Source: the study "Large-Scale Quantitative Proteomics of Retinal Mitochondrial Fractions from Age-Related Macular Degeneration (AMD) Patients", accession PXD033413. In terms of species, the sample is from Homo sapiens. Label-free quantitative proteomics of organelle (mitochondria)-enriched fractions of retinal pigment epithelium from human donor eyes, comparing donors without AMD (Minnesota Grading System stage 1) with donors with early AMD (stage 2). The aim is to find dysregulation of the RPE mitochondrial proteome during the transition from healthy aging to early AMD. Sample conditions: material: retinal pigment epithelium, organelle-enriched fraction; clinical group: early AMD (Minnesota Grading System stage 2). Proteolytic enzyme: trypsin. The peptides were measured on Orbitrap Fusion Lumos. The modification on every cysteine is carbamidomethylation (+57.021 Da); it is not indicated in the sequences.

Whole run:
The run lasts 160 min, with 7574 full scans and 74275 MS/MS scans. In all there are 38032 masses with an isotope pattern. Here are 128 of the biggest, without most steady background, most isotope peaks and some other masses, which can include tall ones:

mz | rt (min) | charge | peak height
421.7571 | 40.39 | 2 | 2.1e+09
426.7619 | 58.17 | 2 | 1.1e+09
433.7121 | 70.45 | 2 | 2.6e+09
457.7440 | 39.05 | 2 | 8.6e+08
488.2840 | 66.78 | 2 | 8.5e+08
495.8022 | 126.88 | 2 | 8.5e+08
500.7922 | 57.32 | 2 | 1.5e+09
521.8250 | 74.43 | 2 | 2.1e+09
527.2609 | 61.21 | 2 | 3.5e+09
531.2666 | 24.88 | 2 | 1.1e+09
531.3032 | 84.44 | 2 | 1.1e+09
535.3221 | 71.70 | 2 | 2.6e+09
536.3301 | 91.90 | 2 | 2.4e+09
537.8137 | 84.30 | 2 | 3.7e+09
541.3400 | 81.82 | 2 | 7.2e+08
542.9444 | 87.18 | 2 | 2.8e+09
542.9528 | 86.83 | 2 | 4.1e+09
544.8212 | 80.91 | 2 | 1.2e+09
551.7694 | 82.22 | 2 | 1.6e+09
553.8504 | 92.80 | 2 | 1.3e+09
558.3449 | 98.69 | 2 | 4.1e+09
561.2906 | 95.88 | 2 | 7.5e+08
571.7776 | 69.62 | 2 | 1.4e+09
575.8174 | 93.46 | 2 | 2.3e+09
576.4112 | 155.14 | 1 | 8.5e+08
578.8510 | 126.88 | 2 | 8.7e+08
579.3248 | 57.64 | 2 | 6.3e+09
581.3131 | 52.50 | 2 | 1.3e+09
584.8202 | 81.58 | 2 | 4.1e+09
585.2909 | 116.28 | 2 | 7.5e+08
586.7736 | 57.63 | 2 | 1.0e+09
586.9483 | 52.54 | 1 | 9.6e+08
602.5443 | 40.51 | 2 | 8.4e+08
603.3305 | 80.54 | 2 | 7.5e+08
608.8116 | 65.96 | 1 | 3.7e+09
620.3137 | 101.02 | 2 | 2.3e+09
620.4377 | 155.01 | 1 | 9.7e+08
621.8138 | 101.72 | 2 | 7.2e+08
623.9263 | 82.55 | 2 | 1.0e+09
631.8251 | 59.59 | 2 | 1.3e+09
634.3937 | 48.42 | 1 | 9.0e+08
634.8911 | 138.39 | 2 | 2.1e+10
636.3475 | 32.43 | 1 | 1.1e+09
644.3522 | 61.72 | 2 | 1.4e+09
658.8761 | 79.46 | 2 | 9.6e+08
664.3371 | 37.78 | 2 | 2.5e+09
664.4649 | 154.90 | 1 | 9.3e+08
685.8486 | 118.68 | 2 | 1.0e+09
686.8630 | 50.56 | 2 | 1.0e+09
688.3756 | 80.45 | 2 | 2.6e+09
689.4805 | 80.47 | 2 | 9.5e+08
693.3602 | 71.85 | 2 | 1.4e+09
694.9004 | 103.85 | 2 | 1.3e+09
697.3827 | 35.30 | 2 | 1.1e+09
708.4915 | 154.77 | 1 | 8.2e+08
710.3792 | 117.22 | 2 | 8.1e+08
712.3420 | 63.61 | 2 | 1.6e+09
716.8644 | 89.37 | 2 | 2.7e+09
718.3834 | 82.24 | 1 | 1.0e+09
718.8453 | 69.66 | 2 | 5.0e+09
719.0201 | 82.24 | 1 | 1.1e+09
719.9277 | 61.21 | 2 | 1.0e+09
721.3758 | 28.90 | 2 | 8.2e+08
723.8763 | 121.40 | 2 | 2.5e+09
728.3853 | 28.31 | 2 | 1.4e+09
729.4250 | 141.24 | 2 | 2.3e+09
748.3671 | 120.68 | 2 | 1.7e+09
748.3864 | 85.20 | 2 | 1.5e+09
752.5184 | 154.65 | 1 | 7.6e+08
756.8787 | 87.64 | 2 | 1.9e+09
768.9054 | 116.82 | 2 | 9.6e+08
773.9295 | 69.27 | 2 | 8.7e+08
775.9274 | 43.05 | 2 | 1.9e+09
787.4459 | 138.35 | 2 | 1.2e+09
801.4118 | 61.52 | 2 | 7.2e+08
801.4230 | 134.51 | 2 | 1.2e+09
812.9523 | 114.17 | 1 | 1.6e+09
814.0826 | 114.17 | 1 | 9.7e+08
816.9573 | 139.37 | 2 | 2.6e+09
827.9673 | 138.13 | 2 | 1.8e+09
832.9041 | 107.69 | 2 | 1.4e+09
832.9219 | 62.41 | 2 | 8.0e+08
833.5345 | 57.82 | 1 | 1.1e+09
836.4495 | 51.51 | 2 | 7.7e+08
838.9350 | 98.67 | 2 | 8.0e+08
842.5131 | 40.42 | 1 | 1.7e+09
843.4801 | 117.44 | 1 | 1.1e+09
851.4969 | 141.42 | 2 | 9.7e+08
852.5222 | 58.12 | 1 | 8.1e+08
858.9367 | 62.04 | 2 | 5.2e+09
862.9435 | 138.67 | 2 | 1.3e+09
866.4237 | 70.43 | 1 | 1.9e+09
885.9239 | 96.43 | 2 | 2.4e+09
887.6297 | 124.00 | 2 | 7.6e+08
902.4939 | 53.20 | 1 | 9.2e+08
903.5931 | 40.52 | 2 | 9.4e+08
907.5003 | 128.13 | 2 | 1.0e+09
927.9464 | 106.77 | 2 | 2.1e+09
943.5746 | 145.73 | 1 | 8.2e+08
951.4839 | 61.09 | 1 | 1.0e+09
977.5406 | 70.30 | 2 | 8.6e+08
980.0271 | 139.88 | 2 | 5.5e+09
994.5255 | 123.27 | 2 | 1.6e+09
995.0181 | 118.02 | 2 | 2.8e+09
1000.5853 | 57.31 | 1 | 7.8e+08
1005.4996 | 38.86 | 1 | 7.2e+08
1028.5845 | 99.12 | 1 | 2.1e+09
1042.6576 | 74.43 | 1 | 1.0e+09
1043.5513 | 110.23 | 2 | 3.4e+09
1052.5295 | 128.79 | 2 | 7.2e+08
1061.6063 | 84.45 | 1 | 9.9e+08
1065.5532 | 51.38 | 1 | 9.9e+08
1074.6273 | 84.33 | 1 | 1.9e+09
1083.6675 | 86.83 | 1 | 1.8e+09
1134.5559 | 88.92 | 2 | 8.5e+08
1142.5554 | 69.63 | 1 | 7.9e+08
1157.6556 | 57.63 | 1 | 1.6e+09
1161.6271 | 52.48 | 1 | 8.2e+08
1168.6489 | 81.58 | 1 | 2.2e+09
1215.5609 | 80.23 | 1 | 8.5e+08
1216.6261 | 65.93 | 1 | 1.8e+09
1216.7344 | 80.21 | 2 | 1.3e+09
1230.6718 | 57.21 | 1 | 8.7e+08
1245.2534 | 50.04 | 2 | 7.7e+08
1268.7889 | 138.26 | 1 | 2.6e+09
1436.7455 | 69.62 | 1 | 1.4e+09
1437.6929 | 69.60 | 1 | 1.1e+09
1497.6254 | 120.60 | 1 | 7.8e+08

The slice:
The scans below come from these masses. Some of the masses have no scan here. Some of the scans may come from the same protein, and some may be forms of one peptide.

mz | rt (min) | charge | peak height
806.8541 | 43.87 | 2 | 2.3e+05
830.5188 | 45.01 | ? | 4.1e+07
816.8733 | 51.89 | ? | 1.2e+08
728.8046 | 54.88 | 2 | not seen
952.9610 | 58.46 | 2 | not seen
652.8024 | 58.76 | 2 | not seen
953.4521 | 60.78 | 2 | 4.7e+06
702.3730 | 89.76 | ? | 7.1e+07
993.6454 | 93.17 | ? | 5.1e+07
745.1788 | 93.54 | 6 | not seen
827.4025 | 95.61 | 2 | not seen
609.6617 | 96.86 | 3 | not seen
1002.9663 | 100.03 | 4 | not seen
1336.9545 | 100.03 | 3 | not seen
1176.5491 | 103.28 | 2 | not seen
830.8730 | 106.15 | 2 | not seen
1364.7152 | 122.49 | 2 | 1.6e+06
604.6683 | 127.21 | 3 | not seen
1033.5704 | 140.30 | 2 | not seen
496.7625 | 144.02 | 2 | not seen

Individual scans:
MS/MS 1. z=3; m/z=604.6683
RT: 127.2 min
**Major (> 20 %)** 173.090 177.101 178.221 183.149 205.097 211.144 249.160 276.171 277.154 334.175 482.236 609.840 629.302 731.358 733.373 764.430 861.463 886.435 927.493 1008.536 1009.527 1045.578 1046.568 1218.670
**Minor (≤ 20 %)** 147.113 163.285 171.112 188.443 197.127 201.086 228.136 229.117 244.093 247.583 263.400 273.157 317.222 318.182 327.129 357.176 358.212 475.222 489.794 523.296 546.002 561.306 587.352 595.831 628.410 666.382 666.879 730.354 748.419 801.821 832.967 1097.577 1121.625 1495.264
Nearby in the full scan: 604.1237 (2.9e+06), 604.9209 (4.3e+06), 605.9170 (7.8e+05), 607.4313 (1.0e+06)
Fragment ions: 147.113 y1, 177.101 a2, 205.097 b2, 318.182 b3, 334.175 int. GLY, 358.212 int. PLF, 561.306 y10 2+, 609.840 y11 2+, 666.382 y12 2+, 666.879 y12 2+ isotope, 733.373 y7, 832.967 y15 2+, 861.463 y8, 1008.536 y9, 1121.625 y10, 1218.670 y11
Proposed peptides: {"FGLYLPLFKPS(fo)VSTSK": "long shot", "FGLYLPLFKPSVS(fo)TSK": "long shot", "FGLYLPLFKPSVSTS(fo)K": "long shot", "FGLYLPLFKPSVST(fo)SK": "long shot"}
The peaks do not settle the modification site.

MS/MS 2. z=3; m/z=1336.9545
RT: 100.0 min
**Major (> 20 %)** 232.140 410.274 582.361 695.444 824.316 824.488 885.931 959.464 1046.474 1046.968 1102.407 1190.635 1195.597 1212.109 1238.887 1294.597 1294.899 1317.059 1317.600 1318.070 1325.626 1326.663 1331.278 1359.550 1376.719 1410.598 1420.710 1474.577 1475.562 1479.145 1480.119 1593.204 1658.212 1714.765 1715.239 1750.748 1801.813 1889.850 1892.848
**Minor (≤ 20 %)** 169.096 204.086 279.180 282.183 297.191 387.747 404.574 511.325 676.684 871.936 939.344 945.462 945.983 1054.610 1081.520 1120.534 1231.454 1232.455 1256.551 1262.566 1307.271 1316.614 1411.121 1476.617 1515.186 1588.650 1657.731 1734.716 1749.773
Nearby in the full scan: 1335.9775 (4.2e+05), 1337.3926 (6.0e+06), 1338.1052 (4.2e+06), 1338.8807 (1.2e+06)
Fragment ions: 169.096 int. PA, 232.140 y2, 279.180 b3-H2O, 282.183 int. PAL, 297.191 b3, 410.274 b4, 511.325 b5, 582.361 b6, 695.444 b7, 824.316 y7, 824.488 b8, 885.931 b17 2+, 939.344 y8, 959.464 b18 2+, 1046.474 y17 2+, 1046.968 y17 2+ isotope, 1081.520 b20 2+, 1102.407 y9, 1190.635 b12, 1231.454 y10, 1232.455 y10 isotope, 1317.059 y21 2+, 1331.278 precursor-NH3 3+, 1359.550 y11, 1376.719 b14, 1474.577 y12, 1593.204 y27 2+, 1657.731 y28 2+, 1734.716 y14, 1749.773 y30 2+
Proposed peptides: {"KPALTAIEGTAHGEPCHFPFLFLDKEYDECTSDGR": "near certain"}

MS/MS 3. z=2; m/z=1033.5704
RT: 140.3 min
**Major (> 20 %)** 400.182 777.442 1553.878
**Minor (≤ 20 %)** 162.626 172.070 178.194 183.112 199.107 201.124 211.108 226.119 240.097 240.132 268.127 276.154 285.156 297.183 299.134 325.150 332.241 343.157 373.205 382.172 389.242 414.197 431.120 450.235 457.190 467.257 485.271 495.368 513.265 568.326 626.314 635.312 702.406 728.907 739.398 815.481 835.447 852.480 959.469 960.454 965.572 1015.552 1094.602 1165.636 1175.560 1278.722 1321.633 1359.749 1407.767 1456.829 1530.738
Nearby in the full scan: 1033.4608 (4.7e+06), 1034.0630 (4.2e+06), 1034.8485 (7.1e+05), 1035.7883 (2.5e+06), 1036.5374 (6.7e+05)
Fragment ions: 172.070 int. NG, 199.107 int. PT, 201.124 a2, 211.108 b2-H2O, 276.154 y2, 285.156 int. NGI, 325.150 b3-H2O, 343.157 b3, 382.172 b4-H2O, 389.242 y3, 400.182 b4, 485.271 a5, 513.265 b5, 626.314 int. PPTTTQ, 702.406 y6, 728.907 y13 2+, 777.442 y14 2+, 815.481 y7, 1359.749 y12, 1456.829 y13, 1553.878 y14
Proposed peptides: {"EVNGIPPTTTQILLEALEK": "near certain"}

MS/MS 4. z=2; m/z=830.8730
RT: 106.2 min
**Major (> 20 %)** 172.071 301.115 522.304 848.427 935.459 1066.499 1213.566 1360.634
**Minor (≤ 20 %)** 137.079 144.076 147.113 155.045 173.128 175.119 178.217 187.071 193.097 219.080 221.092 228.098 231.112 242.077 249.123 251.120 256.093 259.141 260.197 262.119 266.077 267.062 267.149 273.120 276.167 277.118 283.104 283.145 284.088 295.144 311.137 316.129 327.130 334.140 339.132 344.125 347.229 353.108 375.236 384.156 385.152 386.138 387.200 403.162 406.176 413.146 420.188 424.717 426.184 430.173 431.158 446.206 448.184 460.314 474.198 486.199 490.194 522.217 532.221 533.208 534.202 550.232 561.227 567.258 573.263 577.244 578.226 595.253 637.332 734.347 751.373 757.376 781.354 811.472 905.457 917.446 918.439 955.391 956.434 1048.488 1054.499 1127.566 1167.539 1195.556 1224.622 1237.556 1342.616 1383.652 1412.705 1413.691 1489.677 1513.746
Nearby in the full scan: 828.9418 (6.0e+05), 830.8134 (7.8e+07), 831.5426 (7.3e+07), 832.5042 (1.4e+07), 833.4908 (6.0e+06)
Fragment ions: 144.076 a2, 155.045 b2-NH3, 172.071 b2, 175.119 y1, 187.071 int. GE, 219.080 int. MS, 249.123 int. EF-CO, 259.141 y2-NH3, 267.149 int. FF-CO, 273.120 a3, 276.167 y2, 277.118 int. EF, 283.104 b3-H2O, 284.088 b3-NH3, 295.144 int. FF, 301.115 b3, 316.129 int. GEF-H2O, 327.130 int. PND, 334.140 int. GEF, 375.236 y3, 420.188 a4, 424.717 y7 2+, 426.184 int. FFM, 430.173 b4-H2O, 431.158 b4-NH3, 448.184 b4, 474.198 int. PNDF, 522.304 y4, 567.258 a5, 573.263 int. PNDFV, 577.244 b5-H2O, 578.226 b5-NH3, 595.253 b5, 637.332 y5, 734.347 y6-NH3, 751.373 y6, 848.427 y7, 917.446 y8-H2O, 918.439 y8-NH3, 935.459 y8, 1048.488 y9-H2O, 1066.499 y9, 1195.556 y10-H2O, 1213.566 y10, 1342.616 y11-H2O, 1360.634 y11, 1489.677 y12
Proposed peptides: {"NGEFFMSPNDFVTR": "near certain"}

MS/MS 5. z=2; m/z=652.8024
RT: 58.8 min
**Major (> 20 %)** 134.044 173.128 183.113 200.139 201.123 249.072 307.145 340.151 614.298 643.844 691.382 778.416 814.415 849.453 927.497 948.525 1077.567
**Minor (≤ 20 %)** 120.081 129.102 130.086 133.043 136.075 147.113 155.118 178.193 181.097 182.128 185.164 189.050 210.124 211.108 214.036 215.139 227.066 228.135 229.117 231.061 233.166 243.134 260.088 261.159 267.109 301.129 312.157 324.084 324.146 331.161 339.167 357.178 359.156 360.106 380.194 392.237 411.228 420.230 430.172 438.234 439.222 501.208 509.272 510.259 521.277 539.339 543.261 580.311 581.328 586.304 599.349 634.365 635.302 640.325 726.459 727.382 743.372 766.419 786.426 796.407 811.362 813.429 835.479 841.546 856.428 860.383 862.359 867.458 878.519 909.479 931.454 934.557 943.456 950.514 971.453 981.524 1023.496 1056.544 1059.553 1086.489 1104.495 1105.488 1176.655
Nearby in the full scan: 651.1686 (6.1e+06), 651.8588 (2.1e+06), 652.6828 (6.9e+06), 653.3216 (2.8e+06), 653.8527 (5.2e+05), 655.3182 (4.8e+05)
Fragment ions: 134.044 y1, 136.075 imm. Y, 173.128 a2, 183.113 b2-H2O, 201.123 b2, 231.061 y2-H2O, 249.072 y2, 360.106 y3-H2O, 380.194 int. LEH, 430.172 int. EHY, 501.208 int. EHYA, 543.261 int. LEHY, 580.311 b5, 743.372 b6, 796.407 b7-H2O, 814.415 b7, 862.359 y7, 909.479 b8-H2O, 927.497 b8, 1056.544 b9, 1086.489 y9-H2O, 1104.495 y9
Proposed peptides: {"TVLEHYALEDD": "near certain"}

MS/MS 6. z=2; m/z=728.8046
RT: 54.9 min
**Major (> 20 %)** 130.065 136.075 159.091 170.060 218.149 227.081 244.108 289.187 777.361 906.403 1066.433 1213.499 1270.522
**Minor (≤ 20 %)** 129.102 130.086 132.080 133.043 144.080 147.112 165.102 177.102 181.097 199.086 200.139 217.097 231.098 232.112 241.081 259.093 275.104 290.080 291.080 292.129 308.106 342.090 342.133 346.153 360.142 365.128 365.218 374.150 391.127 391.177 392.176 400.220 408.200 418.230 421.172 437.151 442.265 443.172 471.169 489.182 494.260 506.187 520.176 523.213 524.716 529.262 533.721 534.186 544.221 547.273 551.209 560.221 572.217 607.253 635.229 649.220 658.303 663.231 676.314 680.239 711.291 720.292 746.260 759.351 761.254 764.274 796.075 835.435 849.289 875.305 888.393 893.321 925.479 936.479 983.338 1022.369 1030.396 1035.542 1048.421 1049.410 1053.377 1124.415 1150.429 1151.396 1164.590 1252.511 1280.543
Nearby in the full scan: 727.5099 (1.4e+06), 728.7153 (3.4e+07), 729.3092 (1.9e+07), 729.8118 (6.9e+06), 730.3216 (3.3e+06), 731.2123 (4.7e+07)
Fragment ions: 129.102 y1-H2O, 130.086 y1-NH3, 133.043 imm. C(cam), 147.112 y1, 159.091 imm. W, 200.139 y2-H2O, 218.149 y2, 231.098 int. ET, 241.081 int. EE-H2O, 244.108 b2, 259.093 int. EE, 289.187 y3, 290.080 int. CE, 308.106 int. FC, 360.142 int. ETE, 365.128 int. GFC, 391.127 int. CET, 391.177 b3, 400.220 y4-H2O, 418.230 y4, 437.151 int. FCE, 489.182 int. ETEE, 523.213 a4, 524.716 y9-H2O 2+, 529.262 y5-H2O, 533.721 y9 2+, 547.273 y5, 551.209 b4, 607.253 y10 2+, 658.303 y6-H2O, 676.314 y6, 720.292 precursor-NH3 2+, 759.351 y7-H2O, 777.361 y7, 888.393 y8-H2O, 906.403 y8, 1048.421 y9-H2O, 1049.410 y9-NH3, 1066.433 y9, 1213.499 y10, 1252.511 y11-H2O, 1270.522 y11
Proposed peptides: {"WGFCETEEEAAK": "near certain"}

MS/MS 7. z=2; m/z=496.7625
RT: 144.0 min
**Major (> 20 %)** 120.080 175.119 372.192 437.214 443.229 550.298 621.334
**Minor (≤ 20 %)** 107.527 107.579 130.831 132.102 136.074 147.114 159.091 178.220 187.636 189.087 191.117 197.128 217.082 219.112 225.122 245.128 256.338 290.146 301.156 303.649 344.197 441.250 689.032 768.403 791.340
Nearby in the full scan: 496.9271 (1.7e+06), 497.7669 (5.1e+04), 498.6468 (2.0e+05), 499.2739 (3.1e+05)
Fragment ions: 120.080 imm. F, 175.119 y1, 191.117 int. FA-CO, 197.128 a2, 219.112 int. FA, 225.122 b2, 290.146 y2, 344.197 a3, 372.192 b3, 437.214 y3, 441.250 y7 2+, 443.229 b4, 550.298 y4, 621.334 y5, 768.403 y6
Proposed peptides: {"(pyro)-QLFALFDR": "near certain"}

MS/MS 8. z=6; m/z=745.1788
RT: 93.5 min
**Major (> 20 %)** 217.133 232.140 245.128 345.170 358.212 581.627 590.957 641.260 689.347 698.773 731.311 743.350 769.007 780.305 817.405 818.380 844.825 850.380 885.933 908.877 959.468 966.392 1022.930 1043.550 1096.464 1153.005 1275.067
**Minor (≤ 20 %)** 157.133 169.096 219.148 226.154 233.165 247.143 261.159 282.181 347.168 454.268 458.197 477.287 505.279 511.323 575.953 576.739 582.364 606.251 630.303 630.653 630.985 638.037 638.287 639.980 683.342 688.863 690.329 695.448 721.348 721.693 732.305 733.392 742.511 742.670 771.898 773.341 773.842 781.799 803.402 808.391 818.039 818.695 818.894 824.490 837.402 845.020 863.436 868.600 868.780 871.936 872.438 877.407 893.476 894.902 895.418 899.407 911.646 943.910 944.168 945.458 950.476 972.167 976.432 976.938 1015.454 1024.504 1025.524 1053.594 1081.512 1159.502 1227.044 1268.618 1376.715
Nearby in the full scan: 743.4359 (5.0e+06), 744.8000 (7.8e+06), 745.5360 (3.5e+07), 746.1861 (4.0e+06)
Against scan 2, this peptide measures about 457.19 Da heavier. Recurring here: that scan's b5, b6, b7, b8, b14, b17 2+, b18 2+ and y2. Shifted by that mass, divided by the ion's charge: that scan's y17 2+ to 1275.067 (y21 2+ here).
Fragment ions: 169.096 int. PA, 217.133 int. FP-CO, 226.154 b2, 232.140 y2, 233.165 int. FL-CO, 245.128 int. FP, 261.159 int. FL, 282.181 int. PAL, 345.170 y6 2+, 347.168 y3, 358.212 int. PFL, 454.268 int. PALTA, 458.197 y4-H2O, 505.279 int. FPFL, 511.323 b5, 576.739 y10 2+, 582.364 b6, 590.957 b17 3+, 606.251 y15 3+, 639.980 b18 3+, 641.260 y11 2+, 688.863 b14 2+, 695.448 b7, 698.773 y12 2+, 721.348 b20 3+, 731.311 y18 3+, 733.392 int. PFLFLD, 769.007 y19 3+, 780.305 y13 2+, 808.391 b16-H2O 2+, 817.405 b16 2+, 824.490 b8, 844.825 y14 2+, 850.380 y21 3+, 885.933 b17 2+, 899.407 y22 3+, 908.877 y15 2+, 959.468 b18 2+, 966.392 y16 2+, 1022.930 y17 2+, 1053.594 b11, 1096.464 y18 2+, 1153.005 y19 2+, 1275.067 y21 2+, 1376.715 b14
Proposed peptides: {"KPALTAIEGTAHGEPCHFPFLFLDKEYDECTSDGREDGR": "near certain"}

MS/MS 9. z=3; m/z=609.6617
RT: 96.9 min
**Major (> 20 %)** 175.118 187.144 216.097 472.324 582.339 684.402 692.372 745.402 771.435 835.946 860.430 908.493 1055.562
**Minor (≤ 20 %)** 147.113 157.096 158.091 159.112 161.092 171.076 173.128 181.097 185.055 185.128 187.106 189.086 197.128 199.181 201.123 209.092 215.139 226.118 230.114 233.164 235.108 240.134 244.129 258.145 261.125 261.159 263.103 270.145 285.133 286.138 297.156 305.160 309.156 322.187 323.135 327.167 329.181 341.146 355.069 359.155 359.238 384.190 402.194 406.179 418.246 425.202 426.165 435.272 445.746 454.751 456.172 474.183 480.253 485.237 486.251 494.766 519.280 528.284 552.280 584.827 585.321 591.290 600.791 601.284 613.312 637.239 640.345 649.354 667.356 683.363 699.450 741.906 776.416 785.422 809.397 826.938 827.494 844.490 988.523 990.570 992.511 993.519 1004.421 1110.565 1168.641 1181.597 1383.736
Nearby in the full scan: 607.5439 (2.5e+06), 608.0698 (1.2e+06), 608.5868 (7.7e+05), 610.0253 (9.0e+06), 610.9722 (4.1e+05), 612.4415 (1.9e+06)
Fragment ions: 157.096 b2, 158.091 y1-NH3, 159.112 int. SV-CO, 161.092 int. TS-CO, 171.076 int. TS-H2O, 173.128 int. VT-CO, 175.118 y1, 185.128 int. LA, 187.106 int. SV, 189.086 int. TS, 201.123 int. VT, 216.097 int. SQ, 233.164 int. IF-CO, 240.134 b3-H2O, 258.145 b3, 261.159 int. IF, 285.133 int. FH, 327.167 b4-H2O, 329.181 int. SQI, 359.238 y3, 445.746 y8-H2O 2+, 454.751 y8 2+, 472.324 y4, 519.280 y9-H2O 2+, 528.284 y9 2+, 584.827 y10 2+, 640.345 y11-NH3 2+, 683.363 y12-H2O 2+, 684.402 y6, 692.372 y12 2+, 741.906 y13 2+, 771.435 y7, 776.416 y14-H2O 2+, 785.422 y14 2+, 826.938 b16 2+, 835.946 y15 2+, 908.493 y8, 1055.562 y9, 1168.641 y10, 1383.736 y12
Proposed peptides: {"GVTSVSQIFHSPDLAIR": "near certain"}

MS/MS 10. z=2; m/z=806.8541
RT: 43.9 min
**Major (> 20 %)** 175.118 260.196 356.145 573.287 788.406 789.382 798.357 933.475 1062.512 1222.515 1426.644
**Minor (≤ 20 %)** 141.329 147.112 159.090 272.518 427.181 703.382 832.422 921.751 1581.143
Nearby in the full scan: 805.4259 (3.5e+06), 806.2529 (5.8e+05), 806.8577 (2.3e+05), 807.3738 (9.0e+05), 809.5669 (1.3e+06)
Against scan 6, this peptide measures about 156.10 Da heavier. Shifted by that mass: that scan's y5 to 703.382 (y6 here), y6 to 832.422 (y7 here), y7 to 933.475 (y8 here), y8 to 1062.512 (y9 here), y9 to 1222.515 (y10 here).
Fragment ions: 159.090 imm. W, 175.118 y1, 703.382 y6, 798.357 precursor-NH3 2+, 832.422 y7, 933.475 y8, 1062.512 y9, 1222.515 y10, 1426.644 y12
Proposed peptides: {"WGFCETEEEAAKR": "near certain"}

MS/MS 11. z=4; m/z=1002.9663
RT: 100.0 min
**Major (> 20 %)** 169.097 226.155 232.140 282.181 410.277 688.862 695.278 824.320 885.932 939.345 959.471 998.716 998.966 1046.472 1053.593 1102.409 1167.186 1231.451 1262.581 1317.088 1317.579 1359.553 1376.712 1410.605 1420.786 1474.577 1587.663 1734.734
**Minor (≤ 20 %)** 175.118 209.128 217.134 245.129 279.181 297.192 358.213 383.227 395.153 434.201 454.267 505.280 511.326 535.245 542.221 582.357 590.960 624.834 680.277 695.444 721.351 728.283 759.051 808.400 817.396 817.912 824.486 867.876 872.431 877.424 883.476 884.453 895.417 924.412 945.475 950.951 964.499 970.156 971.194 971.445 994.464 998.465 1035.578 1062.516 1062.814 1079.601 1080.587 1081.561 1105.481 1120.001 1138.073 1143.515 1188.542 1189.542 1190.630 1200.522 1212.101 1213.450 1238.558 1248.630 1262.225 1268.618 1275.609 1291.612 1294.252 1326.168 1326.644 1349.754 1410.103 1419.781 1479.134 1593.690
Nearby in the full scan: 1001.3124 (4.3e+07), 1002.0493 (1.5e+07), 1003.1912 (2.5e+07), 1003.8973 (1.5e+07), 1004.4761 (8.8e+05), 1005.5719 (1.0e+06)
Same neutral mass as scan 2, in a different charge state and at about the same time. Shared peaks include that scan's y8, y9, y10, y11, y12, y14, y17 2+ and y21 2+.
Fragment ions: 169.097 int. PA, 175.118 y1, 209.128 b2-NH3, 217.134 int. FP-CO, 226.155 b2, 232.140 y2, 245.129 int. FP, 279.181 b3-H2O, 282.181 int. PAL, 297.192 b3, 358.213 int. PFL, 383.227 int. PALT, 410.277 b4, 434.201 y4, 454.267 int. PALTA, 505.280 int. FPFL, 511.326 b5, 535.245 y5, 542.221 int. PCHF, 582.357 b6, 590.960 b17 3+, 680.277 y11 2+, 688.862 b14 2+, 695.278 y6, 695.444 b7, 721.351 b20 3+, 759.051 b21 3+, 808.400 b16-H2O 2+, 817.396 b16 2+, 824.320 y7, 824.486 b8, 867.876 y14 2+, 877.424 b17-NH3 2+, 885.932 b17 2+, 924.412 y15 2+, 939.345 y8, 950.951 b18-NH3 2+, 959.471 b18 2+, 998.465 precursor-H2O 4+, 998.716 precursor-NH3 4+, 998.966 precursor-NH3 4+ isotope, 1035.578 b11-H2O, 1046.472 y17 2+, 1053.593 b11, 1062.516 b28 3+, 1102.409 y9, 1105.481 y28 3+, 1120.001 y18 2+, 1138.073 b21 2+, 1188.542 y19 2+, 1190.630 b12, 1200.522 y31 3+, 1213.450 y10-H2O, 1231.451 y10, 1294.252 y34 3+, 1317.088 y21 2+, 1317.579 y21 2+ isotope, 1359.553 y11, 1376.712 b14, 1410.103 y23 2+, 1410.605 y23 2+ isotope, 1474.577 y12, 1587.663 y13, 1734.734 y14
Proposed peptides: {"KPALTAIEGTAHGEPCHFPFLFLDKEYDECTSDGR": "near certain"}

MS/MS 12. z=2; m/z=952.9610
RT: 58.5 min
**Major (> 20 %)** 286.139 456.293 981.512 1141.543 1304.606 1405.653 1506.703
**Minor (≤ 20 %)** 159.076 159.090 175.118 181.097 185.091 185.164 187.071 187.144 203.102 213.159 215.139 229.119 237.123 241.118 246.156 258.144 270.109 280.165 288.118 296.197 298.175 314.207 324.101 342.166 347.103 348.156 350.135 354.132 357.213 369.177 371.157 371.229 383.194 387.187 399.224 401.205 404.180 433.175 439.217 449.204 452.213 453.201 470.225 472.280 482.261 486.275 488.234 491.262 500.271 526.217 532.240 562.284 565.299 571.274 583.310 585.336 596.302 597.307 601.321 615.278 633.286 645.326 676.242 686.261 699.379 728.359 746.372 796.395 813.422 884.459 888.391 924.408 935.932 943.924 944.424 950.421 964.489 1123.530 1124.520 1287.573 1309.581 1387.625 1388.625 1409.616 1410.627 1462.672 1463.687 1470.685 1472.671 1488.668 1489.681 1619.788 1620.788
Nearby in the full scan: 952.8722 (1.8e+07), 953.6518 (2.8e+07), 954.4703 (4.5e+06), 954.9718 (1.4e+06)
Fragment ions: 159.076 a2, 175.118 y1, 185.091 int. TT-H2O, 185.164 int. VI-CO, 187.071 b2, 187.144 int. IT-CO, 203.102 int. TT, 213.159 int. VI, 215.139 int. IT, 229.119 int. EV, 246.156 y2, 258.144 a3, 286.139 b3, 296.197 int. VIT-H2O, 314.207 int. VIT, 324.101 int. YC, 371.229 a4, 399.224 b4, 456.293 y4, 472.280 a5, 482.261 b5-H2O, 491.262 y9 2+, 500.271 b5, 571.274 y10 2+, 583.310 b6-H2O, 585.336 y5, 601.321 b6, 699.379 y6, 746.372 b7-H2O, 796.395 y7-NH3, 813.422 y7, 884.459 y8, 924.408 b8, 964.489 y9-NH3, 981.512 y9, 1123.530 y10-H2O, 1124.520 y10-NH3, 1141.543 y10, 1287.573 y11-NH3, 1304.606 y11, 1388.625 y12-NH3, 1405.653 y12, 1489.681 y13-NH3, 1506.703 y13, 1619.788 y14, 1620.788 y14 isotope
Proposed peptides: {"GEVITTYCPANNEPIAR": "near certain"}

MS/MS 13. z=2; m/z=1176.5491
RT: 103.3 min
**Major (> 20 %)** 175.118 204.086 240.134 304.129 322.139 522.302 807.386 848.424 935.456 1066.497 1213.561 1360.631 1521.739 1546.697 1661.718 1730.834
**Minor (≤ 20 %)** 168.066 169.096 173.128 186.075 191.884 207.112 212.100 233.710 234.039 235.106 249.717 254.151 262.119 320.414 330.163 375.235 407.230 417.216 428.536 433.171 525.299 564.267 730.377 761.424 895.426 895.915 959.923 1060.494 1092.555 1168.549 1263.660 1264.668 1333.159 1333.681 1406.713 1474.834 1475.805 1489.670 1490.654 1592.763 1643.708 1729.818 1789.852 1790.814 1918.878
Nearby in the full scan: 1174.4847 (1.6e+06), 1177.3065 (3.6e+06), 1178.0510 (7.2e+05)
Compared with scan 4, the neutral mass is about 691.35 Da heavier. Shared peaks include that scan's y3, y4, y7, y8, y9, y10, y11 and y12.
Fragment ions: 175.118 y1, 207.112 a2, 212.100 int. PN, 235.106 b2, 304.129 b3-H2O, 322.139 b3, 330.163 int. SIE, 375.235 y3, 417.216 b4-H2O, 522.302 y4, 564.267 b5, 848.424 y7, 935.456 y8, 1066.497 y9, 1213.561 y10, 1360.631 y11, 1489.670 y12, 1546.697 y13, 1643.708 y14-NH3
Proposed peptides: {"YASIEKNGEFFMSPNDFVTR": "near certain"}

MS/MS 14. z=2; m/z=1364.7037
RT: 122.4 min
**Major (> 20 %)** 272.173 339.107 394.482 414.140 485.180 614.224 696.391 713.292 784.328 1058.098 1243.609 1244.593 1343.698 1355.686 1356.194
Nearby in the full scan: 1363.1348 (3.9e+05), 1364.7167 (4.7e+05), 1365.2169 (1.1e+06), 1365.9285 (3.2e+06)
Fragment ions: 272.173 y2, 414.140 b4, 485.180 b5, 614.224 b6, 696.391 y6, 713.292 b7, 784.328 b8, 1058.098 y22 2+, 1355.686 precursor-H2O 2+, 1356.194 precursor-NH3 2+
Proposed peptides: {"CAQ(-nh3)AAEVAATVPGAGVGNVGLRPPMVPR": "long shot"}

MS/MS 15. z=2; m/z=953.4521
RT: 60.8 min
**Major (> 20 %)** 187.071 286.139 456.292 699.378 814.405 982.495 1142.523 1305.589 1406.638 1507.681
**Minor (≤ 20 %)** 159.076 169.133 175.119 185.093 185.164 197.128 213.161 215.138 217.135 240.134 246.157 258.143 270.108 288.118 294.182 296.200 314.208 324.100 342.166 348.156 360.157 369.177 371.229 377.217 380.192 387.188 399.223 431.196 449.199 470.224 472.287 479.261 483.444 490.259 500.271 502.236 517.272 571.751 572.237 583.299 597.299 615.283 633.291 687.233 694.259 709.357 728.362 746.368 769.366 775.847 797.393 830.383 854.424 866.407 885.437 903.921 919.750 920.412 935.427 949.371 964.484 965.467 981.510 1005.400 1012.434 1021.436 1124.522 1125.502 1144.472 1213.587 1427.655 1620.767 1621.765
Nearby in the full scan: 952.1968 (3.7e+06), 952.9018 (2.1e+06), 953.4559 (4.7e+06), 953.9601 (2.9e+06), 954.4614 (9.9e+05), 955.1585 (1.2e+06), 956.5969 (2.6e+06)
Against scan 12, the neutral mass is about 0.98 Da heavier. Shared peaks include scan 12's b2, b3, b4, b5, y1, y2, y4 and y6. Shifted by that mass: that scan's y7 to 814.405, y8 to 885.437, y9 to 982.495, y10 to 1142.523, y11 to 1305.589.
Fragment ions: 159.076 a2, 175.119 y1, 185.164 int. VI-CO, 187.071 b2, 197.128 int. IT-H2O, 213.161 int. VI, 215.138 int. IT, 246.157 y2, 258.143 a3, 286.139 b3, 314.208 int. VIT, 324.100 int. YC, 371.229 a4, 399.223 b4, 456.292 y4, 500.271 b5, 699.378 y6, 746.368 b7-H2O, 814.405 y7, 885.437 y8, 964.484 y9-H2O, 965.467 y9-NH3, 982.495 y9, 1124.522 y10-H2O, 1125.502 y10-NH3, 1142.523 y10, 1305.589 y11, 1406.638 y12, 1507.681 y13, 1620.767 y14, 1621.765 y14 isotope
Proposed peptides: {"GEVITTYCPAN(deam)NEPIAR": "near certain"}

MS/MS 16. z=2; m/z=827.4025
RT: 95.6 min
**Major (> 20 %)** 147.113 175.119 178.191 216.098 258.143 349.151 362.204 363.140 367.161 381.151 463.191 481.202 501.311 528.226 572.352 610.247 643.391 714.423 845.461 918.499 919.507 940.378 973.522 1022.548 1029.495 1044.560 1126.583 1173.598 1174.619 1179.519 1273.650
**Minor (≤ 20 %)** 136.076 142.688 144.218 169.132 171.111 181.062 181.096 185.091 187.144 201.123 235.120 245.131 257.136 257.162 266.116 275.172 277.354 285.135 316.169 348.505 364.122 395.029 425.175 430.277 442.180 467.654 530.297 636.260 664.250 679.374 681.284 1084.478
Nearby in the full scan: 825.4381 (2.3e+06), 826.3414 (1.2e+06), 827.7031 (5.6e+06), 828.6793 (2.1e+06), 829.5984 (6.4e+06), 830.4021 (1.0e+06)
Fragment ions: 175.119 y1, 216.098 int. TN, 266.116 b3, 349.151 b4-H2O, 367.161 b4, 430.277 y4, 463.191 b5-H2O, 481.202 b5, 501.311 y5, 572.352 y6, 610.247 b6, 643.391 y7, 664.250 b7-NH3, 681.284 b7, 714.423 y8, 845.461 y9, 940.378 b9, 973.522 y10, 1044.560 y11, 1173.598 y12
Proposed peptides: {"(pyro)-QGPTNEAQMAAAAALAR": "near certain"}

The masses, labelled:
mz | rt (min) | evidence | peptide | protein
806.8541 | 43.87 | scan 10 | WGFCETEEEAAKR | SEL1L
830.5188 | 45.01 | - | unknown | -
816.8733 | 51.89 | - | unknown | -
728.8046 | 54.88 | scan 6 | WGFCETEEEAAK | SEL1L
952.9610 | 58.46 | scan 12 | GEVITTYCPANNEPIAR | ALDH7A1
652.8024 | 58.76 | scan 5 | TVLEHYALEDD | TIMM50
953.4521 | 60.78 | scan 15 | GEVITTYCPAN(deam)NEPIAR | ALDH7A1
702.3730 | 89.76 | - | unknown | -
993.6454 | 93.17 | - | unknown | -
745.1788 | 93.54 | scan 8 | KPALTAIEGTAHGEPCHFPFLFLDKEYDECTSDGREDGR | SEL1L
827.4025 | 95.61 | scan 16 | (pyro)-QGPTNEAQMAAAAALAR | UBXN6
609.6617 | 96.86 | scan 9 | GVTSVSQIFHSPDLAIR | SERPING1
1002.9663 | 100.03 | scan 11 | KPALTAIEGTAHGEPCHFPFLFLDKEYDECTSDGR | SEL1L
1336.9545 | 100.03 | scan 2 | KPALTAIEGTAHGEPCHFPFLFLDKEYDECTSDGR | SEL1L
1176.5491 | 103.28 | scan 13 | YASIEKNGEFFMSPNDFVTR | SLC25A13
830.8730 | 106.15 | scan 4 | NGEFFMSPNDFVTR | SLC25A13
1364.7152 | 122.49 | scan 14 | CAQ(-nh3)AAEVAATVPGAGVGNVGLRPPMVPR (only a guess) | LPCAT2, if the peptide is right
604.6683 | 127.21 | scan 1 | FGLYLPLFKPS(fo)VSTSK (site uncertain) | SLC25A13
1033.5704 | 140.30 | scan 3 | EVNGIPPTTTQILLEALEK | PTPRS
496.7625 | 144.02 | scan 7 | (pyro)-QLFALFDR | LPCAT2

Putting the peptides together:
- Scans 1, 4 and 13: 3 peptides of Electrogenic aspartate/glutamate antiporter SLC25A13, mitochondrial (SLC25A13, Q9UJS0). These scans cover residues 24-43 and 654-669 of its 675 residues.
- Scans 2, 6, 8, 10 and 11: 4 peptides of Protein sel-1 homolog 1 (SEL1L, Q9UBV2). These scans cover residues 112-150 and 165-177 of its 794 residues.